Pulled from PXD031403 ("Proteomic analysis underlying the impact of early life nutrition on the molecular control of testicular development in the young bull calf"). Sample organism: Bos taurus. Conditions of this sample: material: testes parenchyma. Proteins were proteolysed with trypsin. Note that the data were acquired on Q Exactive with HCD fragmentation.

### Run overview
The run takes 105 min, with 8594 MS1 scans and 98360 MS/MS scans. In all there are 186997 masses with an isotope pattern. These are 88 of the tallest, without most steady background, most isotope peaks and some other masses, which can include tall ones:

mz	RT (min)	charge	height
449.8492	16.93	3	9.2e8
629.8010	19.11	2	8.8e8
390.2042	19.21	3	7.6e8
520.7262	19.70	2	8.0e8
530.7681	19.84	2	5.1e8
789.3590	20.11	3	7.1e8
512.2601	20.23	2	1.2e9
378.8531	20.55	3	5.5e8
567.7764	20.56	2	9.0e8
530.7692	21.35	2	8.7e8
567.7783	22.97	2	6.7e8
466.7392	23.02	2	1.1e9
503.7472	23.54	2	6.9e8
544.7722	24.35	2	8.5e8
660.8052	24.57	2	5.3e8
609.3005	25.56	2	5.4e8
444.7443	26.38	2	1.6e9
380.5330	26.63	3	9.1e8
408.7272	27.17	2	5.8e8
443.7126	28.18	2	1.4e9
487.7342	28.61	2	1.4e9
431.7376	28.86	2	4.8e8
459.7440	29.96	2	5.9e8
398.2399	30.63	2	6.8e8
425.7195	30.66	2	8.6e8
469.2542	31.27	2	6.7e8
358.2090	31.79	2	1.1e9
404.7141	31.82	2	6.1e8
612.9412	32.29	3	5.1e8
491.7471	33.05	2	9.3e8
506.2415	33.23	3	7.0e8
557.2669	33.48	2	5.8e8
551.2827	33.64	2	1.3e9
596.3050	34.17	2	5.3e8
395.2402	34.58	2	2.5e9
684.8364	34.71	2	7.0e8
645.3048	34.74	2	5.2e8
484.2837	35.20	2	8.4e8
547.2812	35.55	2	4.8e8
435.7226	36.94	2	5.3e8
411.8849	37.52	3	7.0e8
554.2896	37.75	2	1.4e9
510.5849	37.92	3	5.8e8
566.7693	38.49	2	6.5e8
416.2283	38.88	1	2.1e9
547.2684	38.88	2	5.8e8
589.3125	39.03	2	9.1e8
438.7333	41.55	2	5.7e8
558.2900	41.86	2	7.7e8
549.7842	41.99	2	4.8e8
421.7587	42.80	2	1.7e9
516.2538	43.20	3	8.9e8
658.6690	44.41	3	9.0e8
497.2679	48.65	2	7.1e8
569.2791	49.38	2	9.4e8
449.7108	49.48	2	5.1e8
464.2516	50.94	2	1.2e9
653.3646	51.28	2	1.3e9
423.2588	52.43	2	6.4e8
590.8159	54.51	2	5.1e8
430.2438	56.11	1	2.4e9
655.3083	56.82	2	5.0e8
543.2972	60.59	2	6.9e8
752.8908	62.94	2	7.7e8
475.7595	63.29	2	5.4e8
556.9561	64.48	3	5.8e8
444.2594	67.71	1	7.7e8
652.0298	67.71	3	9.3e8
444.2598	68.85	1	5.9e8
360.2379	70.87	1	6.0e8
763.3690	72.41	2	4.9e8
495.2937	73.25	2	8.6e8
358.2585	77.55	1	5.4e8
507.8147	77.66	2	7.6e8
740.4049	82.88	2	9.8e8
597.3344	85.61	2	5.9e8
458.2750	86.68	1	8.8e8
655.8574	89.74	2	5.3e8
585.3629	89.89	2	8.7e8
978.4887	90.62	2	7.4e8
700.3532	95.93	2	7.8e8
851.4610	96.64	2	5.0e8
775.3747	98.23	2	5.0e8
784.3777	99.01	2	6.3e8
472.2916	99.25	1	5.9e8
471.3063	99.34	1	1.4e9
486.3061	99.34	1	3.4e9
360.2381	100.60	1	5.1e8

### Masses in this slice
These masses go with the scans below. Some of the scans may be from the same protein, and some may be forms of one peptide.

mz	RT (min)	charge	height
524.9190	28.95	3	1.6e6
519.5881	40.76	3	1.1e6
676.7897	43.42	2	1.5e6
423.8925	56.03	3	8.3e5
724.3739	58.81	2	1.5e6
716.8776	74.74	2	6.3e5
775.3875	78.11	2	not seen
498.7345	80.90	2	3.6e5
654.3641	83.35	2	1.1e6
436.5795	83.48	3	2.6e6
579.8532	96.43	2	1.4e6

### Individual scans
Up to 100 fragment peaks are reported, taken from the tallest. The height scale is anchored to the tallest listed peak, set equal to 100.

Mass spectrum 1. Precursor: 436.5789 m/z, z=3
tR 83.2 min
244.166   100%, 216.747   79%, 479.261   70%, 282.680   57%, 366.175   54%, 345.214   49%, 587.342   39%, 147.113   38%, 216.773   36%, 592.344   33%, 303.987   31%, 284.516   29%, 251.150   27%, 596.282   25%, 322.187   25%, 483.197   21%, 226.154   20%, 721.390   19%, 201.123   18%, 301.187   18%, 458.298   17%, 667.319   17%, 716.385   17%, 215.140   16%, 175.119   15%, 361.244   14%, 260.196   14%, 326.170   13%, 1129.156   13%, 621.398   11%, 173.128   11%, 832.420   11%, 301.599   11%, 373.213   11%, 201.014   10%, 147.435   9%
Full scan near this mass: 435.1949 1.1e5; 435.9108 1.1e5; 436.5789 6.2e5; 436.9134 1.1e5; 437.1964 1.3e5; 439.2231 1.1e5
What it could be:
- DLHLLEEITPK (99%)
Protein: Utrophin (UTRN, A0AAA9TJR2)
Marked peaks:
147.113: y1
244.166: y2
345.214: y3
458.298: y4
587.342: y5
716.385: y6
366.175: b3
479.261: b4
592.344: b5
721.390: b6
226.154: y2-H2O
832.420: b7-H2O
201.123: a2
215.140: IT internal
251.150: LH internal

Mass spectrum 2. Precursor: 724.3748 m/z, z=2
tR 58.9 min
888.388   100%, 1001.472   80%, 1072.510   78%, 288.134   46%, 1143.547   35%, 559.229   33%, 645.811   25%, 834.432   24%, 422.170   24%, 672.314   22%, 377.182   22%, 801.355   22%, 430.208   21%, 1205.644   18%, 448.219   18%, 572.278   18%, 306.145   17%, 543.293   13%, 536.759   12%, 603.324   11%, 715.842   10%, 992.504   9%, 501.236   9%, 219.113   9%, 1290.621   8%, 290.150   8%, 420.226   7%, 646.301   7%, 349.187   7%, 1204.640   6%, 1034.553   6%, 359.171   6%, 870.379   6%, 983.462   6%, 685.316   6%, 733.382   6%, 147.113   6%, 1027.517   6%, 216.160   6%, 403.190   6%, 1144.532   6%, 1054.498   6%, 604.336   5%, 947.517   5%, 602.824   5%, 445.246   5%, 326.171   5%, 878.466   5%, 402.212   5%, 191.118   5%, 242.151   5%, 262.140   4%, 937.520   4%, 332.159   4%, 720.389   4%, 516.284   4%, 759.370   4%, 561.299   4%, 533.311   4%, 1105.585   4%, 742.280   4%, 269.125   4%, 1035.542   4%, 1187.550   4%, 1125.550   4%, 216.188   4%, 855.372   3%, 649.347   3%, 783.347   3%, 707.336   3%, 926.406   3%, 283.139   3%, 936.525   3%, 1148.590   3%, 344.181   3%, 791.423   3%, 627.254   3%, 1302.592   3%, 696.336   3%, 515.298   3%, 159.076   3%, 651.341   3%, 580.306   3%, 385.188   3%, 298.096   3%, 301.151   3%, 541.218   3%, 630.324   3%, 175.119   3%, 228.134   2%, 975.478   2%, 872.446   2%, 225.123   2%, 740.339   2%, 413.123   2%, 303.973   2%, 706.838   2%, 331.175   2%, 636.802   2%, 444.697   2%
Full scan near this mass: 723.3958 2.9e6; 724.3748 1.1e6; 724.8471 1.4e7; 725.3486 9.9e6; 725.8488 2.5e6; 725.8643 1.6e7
What it could be:
- ADLNSITESSAALR (90%)
Protein: Utrophin (UTRN, A0AAA9TJR2)
Marked peaks:
175.119: y1
604.336: y6
733.382: y7
834.432: y8
947.517: y9
1034.553: y10
1148.590: y11
501.236: b5
159.076: a2
Apparently also in the isolation window: GTFAALSELHC(cam)DK/2 at m/z 724.85, with y1 147.113, y2 262.140, b3 306.145, b4 377.182, y3 422.170, b5 448.219, y4 559.229, b6 561.299, y5 672.314, y6 801.355, y7 888.388, y8 1001.472, b10 1027.517, y9 1072.510, y10 1143.547, b11 1187.550, y11 1290.621

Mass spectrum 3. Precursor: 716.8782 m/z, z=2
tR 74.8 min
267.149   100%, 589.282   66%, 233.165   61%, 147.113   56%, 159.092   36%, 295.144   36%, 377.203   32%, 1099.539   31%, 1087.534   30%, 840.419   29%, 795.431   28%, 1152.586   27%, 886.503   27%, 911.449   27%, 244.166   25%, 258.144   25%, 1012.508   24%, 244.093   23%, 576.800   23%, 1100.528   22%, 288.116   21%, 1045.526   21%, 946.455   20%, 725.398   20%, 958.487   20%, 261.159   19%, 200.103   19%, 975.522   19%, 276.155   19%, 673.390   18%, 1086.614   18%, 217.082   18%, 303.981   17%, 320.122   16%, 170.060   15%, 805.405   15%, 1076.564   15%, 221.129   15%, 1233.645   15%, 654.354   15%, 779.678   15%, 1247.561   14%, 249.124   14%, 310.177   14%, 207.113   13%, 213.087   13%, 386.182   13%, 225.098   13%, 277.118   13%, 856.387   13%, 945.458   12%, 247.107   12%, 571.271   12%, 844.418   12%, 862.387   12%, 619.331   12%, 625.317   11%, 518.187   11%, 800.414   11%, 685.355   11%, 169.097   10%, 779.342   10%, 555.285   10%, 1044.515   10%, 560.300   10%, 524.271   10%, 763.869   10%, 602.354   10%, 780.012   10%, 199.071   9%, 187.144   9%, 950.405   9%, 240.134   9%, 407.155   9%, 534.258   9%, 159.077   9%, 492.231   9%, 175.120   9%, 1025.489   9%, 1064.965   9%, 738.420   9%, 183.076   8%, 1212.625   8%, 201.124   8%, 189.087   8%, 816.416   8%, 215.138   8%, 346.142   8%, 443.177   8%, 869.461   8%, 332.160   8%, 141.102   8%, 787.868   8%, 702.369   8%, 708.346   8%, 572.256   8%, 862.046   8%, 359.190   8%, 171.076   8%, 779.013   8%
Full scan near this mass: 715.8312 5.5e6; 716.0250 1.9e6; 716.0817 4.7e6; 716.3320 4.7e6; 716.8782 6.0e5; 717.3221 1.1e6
What it could be:
- AQM(ox)SLNVLNDLAK (90%)
Protein: Utrophin (UTRN, A0AAA9TJR2)
Marked peaks:
147.113: y1
560.300: y5
673.390: y6
886.503: y8
1086.614: y10
1233.645: y11
200.103: b2
201.124: y2-NH3
869.461: y8-NH3
183.076: b2-NH3
Apparently also in the isolation window: WC(cam)EYGLTFTEK/2 at m/z 717.32, with y2 276.155, y3 377.203, y4 524.271, y5 625.317, y8 958.487, y9 1087.534, y10 1247.561

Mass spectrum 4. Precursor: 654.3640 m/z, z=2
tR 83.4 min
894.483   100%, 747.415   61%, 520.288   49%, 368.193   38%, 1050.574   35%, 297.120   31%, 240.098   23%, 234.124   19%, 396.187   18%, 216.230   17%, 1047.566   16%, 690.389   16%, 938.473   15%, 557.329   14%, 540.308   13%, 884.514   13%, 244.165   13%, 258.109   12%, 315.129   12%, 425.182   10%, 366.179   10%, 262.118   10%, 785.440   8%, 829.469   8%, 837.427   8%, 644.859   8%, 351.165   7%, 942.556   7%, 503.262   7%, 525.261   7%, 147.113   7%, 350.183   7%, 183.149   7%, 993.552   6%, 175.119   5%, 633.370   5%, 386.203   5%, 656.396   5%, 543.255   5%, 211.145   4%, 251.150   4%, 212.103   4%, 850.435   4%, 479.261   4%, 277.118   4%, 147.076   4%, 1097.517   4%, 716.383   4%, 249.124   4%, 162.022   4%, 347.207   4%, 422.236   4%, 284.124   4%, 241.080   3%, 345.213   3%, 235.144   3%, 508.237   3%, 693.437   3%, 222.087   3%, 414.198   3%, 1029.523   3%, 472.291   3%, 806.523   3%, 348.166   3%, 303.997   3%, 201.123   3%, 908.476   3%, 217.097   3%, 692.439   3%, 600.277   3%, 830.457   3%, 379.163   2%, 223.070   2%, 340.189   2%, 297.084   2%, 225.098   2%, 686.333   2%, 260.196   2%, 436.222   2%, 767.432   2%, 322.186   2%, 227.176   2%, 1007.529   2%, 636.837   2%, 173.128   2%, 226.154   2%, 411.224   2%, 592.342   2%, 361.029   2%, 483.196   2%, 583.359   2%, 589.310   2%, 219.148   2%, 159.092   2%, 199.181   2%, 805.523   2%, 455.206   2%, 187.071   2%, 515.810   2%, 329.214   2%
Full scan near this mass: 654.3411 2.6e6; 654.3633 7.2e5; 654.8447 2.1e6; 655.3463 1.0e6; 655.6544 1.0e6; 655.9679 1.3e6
Same neutral mass as scan 1, in a different charge state and at about the same time. The peaks in common include scan 1's b3, b4, b5, y1, y2, y3 and y6.
What it could be:
- DLHLLEEITPK (90%)
Protein: Utrophin (UTRN, A0AAA9TJR2)
Marked peaks:
147.113: y1
244.165: y2
345.213: y3
716.383: y6
829.469: y7
942.556: y8
540.308: y9++
366.179: b3
479.261: b4
592.342: b5
850.435: b7
226.154: y2-H2O
350.183: y6-NH3++
348.166: b3-H2O
201.123: a2
Apparently also in the isolation window: EQGVFGGIPTFR/2 at m/z 654.34, with y1 175.119, b2 258.109, b3 315.129, y2 322.186, b4 414.198, y4 520.288, y5 633.370, y6 690.389, y7 747.415, y8 894.483, y9 993.552, y10 1050.574

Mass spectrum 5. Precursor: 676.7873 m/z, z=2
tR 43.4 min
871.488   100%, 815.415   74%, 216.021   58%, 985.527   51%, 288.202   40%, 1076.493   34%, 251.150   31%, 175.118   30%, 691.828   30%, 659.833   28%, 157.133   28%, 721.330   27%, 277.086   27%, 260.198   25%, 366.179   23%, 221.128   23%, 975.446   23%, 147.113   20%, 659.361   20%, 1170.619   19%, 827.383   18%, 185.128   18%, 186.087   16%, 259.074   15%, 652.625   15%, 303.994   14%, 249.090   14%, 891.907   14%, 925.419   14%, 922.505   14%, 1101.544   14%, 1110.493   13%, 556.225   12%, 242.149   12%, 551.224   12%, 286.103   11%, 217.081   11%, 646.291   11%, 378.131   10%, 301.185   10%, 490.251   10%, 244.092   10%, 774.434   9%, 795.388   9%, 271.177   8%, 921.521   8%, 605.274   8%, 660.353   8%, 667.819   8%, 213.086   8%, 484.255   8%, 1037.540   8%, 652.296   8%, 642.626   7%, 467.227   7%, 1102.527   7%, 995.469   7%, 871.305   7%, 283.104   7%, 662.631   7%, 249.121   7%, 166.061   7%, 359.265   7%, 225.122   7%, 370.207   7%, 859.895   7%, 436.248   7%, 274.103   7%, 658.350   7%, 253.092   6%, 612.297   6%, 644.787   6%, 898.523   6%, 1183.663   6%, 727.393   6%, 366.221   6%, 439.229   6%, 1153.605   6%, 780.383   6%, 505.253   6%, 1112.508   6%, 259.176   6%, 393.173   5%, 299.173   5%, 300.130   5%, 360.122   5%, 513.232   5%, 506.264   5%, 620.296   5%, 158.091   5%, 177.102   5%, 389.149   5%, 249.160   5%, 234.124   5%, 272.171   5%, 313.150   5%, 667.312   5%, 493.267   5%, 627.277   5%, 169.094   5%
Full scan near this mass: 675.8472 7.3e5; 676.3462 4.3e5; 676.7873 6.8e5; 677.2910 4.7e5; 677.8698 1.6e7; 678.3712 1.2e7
What it could be:
- M(ox)ETC(cam)PLDDDLK (99%)
Protein: Utrophin (UTRN, A0AAA9TJR2)
Marked peaks:
147.113: y1
260.198: y2
490.251: y4
605.274: y5
815.415: y7
975.446: y8
1076.493: y9
277.086: b2
378.131: b3
213.086: b2-CH4SO
259.074: b2-H2O
360.122: b3-H2O
249.090: a2
644.787: p-CH4SO++

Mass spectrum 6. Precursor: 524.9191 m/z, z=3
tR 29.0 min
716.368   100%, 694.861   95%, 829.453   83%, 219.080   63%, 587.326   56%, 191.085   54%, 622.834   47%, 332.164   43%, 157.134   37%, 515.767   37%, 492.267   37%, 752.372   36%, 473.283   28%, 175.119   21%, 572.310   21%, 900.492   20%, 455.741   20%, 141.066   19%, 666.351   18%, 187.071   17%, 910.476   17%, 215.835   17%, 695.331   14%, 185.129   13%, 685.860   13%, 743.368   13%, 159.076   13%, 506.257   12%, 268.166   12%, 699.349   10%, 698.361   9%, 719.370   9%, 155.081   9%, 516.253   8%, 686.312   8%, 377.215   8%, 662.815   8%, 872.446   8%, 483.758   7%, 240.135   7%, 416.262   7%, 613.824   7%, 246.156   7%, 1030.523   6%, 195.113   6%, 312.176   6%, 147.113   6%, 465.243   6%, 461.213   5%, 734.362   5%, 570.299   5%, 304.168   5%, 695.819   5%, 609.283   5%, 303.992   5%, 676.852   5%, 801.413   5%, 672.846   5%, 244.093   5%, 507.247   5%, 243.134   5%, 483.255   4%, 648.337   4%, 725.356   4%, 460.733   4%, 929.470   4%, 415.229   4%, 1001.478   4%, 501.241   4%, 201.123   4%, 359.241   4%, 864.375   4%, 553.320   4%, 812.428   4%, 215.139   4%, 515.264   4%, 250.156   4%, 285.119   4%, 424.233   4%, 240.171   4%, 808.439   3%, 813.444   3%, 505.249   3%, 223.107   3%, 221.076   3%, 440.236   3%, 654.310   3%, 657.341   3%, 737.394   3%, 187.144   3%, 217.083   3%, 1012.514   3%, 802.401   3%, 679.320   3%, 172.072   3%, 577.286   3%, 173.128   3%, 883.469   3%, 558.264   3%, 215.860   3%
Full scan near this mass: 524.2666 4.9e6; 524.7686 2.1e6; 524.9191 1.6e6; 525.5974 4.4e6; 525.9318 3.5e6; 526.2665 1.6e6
What it could be:
- ALGNSEEATM(ox)LQHR (90%)
Protein: Utrophin (UTRN, A0AAA9TJR2)
Marked peaks:
175.119: y1
312.176: y2
440.236: y3
553.320: y4
801.413: y6
872.446: y7
1001.478: y8
501.241: y8++
609.283: y10++
185.129: b2
808.439: y7-CH4SO
577.286: y10-CH4SO++
686.312: y12-NH3++
157.134: a2

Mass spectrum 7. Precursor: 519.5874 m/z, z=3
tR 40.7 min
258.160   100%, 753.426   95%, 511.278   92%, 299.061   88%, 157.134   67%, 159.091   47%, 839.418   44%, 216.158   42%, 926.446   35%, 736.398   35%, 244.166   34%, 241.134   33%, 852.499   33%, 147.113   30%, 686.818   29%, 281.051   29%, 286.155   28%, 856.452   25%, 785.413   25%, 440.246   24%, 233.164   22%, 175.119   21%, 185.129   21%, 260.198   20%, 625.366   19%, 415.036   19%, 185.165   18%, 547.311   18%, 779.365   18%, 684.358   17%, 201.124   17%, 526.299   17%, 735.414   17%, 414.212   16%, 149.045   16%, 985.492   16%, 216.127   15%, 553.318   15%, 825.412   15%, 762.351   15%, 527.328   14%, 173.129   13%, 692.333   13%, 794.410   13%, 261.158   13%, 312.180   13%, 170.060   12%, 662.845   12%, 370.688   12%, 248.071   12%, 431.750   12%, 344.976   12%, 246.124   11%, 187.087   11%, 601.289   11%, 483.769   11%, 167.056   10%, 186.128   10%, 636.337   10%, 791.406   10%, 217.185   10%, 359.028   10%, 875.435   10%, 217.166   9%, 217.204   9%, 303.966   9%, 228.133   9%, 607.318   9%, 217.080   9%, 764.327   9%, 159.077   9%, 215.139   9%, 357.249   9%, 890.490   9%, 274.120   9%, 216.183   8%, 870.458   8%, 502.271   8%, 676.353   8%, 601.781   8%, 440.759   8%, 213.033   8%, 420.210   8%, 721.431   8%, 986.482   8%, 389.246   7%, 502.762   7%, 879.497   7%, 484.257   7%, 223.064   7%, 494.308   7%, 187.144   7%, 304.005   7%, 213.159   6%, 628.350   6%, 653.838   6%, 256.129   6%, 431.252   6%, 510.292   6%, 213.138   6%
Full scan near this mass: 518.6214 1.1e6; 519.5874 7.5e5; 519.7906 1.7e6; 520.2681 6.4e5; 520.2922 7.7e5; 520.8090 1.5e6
Compared with scan 6, this peptide measures about 16.00 Da lighter. Shared peaks include scan 6's b2, y1, y2 and y4. Shifted by that mass, divided by the ion's charge: scan 6's y6 to 785.413, y7 to 856.452, y8 to 985.492, y10++ to 601.289.
What it could be:
- ALGNSEEATMLQHR (99%)
Protein: Utrophin (UTRN, A0AAA9TJR2)
Marked peaks:
175.119: y1
312.180: y2
553.318: y4
684.358: y5
785.413: y6
856.452: y7
985.492: y8
601.289: y10++
686.818: y12++
185.129: b2
839.418: y7-NH3
420.210: y7-NH3++
157.134: a2
Apparently also in the isolation window: WVQVHELK/2 at m/z 519.79, with y1 147.113, y2 260.198, b2 286.155, b3 414.212, y4 526.299, y5 625.366, y6 753.426, y7 852.499

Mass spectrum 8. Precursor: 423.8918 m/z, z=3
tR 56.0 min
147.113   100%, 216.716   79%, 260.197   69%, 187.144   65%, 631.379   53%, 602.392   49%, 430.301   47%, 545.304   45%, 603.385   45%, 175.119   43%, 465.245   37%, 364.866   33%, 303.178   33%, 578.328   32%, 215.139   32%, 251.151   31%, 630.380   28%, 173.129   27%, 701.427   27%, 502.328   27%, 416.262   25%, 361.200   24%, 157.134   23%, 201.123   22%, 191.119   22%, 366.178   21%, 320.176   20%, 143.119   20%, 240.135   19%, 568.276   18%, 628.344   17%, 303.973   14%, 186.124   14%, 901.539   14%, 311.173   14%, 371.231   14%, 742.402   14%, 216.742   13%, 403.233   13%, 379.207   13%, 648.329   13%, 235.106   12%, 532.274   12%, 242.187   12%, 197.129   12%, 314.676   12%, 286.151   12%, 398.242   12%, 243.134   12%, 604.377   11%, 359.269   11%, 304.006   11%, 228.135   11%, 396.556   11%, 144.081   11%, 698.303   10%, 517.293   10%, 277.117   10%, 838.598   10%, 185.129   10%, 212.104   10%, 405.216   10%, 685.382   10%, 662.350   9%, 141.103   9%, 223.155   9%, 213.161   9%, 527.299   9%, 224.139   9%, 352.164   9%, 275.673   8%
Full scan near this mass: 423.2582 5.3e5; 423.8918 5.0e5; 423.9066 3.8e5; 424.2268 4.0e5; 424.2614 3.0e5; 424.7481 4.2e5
What it could be:
- LHDVLM(ox)ELQR (99%)
Protein: Utrophin (UTRN, A0AAA9TJR2)
Marked peaks:
175.119: y1
303.178: y2
416.262: y3
545.304: y4
251.151: b2
366.178: b3
465.245: b4
578.328: b5
286.151: y2-NH3
527.299: y4-H2O
628.344: y5-CH4SO
223.155: a2

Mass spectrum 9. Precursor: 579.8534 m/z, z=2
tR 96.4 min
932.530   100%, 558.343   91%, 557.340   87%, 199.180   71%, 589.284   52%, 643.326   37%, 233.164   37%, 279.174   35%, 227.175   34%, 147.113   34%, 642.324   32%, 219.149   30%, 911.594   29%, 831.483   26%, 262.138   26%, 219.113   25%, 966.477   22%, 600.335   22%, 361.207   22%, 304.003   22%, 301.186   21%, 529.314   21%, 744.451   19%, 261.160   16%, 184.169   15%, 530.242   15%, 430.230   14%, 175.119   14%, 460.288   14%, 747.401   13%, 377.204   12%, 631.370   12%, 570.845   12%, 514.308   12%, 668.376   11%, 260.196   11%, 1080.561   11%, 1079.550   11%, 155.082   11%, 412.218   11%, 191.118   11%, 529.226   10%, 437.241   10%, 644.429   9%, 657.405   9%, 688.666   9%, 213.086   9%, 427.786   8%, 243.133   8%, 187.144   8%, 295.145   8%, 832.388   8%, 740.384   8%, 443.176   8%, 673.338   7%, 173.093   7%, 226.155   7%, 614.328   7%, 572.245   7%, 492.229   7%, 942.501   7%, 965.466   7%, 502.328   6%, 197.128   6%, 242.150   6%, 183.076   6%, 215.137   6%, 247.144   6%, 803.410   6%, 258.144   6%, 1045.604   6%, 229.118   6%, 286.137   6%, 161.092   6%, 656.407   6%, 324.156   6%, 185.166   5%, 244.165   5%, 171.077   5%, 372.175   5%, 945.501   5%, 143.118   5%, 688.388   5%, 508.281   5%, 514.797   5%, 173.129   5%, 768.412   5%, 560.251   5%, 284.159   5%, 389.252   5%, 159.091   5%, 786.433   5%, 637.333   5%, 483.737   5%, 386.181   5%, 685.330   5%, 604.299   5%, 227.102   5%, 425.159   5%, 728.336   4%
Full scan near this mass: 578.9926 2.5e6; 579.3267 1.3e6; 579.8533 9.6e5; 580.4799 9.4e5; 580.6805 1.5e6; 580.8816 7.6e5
What it could be:
- LLTSLEELIK (99%)
Protein: Utrophin (UTRN, A0AAA9TJR2)
Marked peaks:
147.113: y1
260.196: y2
502.328: y4
631.370: y5
744.451: y6
831.483: y7
932.530: y8
1045.604: y9
227.175: b2
786.433: b7
514.308: y9-H2O++
514.797: y9-NH3++
768.412: b7-H2O
199.180: a2
570.845: p-H2O++
372.175: LEE internal
Apparently also in the isolation window: DYLHLPPEIVPATLR/3 at m/z 578.66, with y1 175.119, y3 389.252, y4 460.288, y5 557.340, b5 642.324, y6 656.407

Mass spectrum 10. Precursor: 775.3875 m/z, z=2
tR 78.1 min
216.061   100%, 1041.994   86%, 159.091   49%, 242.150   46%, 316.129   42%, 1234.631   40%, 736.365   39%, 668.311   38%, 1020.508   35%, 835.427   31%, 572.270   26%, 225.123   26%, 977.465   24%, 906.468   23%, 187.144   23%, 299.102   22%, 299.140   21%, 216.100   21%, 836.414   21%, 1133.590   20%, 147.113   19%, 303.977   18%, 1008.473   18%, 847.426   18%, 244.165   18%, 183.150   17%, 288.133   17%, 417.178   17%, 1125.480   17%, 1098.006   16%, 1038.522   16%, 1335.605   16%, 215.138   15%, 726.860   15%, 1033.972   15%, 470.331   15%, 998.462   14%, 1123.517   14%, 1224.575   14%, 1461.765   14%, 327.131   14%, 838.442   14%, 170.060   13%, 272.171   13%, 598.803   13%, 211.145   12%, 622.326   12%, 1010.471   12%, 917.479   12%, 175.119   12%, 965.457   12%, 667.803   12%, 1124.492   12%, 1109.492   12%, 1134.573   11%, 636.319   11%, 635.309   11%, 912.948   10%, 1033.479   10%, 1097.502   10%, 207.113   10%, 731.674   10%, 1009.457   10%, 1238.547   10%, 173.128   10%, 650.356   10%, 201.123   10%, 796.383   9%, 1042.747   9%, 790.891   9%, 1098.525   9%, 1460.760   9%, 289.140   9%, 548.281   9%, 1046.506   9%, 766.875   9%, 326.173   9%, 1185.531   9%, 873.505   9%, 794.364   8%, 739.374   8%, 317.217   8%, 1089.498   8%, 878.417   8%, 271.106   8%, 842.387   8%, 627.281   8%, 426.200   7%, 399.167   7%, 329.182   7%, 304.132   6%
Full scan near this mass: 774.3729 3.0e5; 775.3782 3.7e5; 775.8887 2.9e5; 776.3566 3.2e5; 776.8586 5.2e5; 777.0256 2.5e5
What it could be:
- WETLNAVTSSWQK (99%)
Protein: Utrophin (UTRN, A0AAA9TJR2)
Marked peaks:
147.113: y1
548.281: y4
635.309: y5
736.365: y6
835.427: y7
906.468: y8
1020.508: y9
1133.590: y10
1234.631: y11
316.129: b2
417.178: b3
399.167: b3-H2O
627.281: b5-NH3
796.383: b7-H2O
288.133: a2
766.875: p-NH3++
329.182: TLN internal
159.091: immonium W

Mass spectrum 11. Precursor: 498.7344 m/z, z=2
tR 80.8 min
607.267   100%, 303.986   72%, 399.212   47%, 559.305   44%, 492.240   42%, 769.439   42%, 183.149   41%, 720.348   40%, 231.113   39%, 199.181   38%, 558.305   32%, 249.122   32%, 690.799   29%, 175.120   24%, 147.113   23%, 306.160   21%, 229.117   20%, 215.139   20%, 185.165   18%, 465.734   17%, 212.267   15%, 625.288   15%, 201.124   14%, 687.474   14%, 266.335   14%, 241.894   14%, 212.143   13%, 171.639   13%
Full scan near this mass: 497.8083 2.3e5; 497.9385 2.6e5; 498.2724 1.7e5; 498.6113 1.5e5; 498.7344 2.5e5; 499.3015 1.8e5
What it could be:
- EFIDWMR (90%)
Protein: Utrophin (UTRN, A0AAA9TJR2)
Marked peaks:
175.120: y1
306.160: y2
492.240: y3
607.267: y4
720.348: y5
249.122: a2

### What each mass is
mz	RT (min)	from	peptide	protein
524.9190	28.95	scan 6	ALGNSEEATM(ox)LQHR	UTRN
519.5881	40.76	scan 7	ALGNSEEATMLQHR	UTRN
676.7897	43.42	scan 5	M(ox)ETC(cam)PLDDDLK	UTRN
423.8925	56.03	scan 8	LHDVLM(ox)ELQR	UTRN
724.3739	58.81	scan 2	ADLNSITESSAALR	UTRN
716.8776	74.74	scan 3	AQM(ox)SLNVLNDLAK	UTRN
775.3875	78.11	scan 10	WETLNAVTSSWQK	UTRN
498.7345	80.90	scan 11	EFIDWMR	UTRN
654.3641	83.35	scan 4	DLHLLEEITPK	UTRN
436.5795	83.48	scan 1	DLHLLEEITPK	UTRN
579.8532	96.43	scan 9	LLTSLEELIK	UTRN

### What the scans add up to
- Scans 1, 2, 3, 4, 5, 6, 7, 8, 9, 10 and 11: 9 peptides of Utrophin (UTRN, A0AAA9TJR2). These scans cover residues 420-429, 449-459, 935-947, 1012-1022, 1604-1617, 2524-2537, 2569-2578, 2677-2689 and 3042-3048 of its 3439 residues.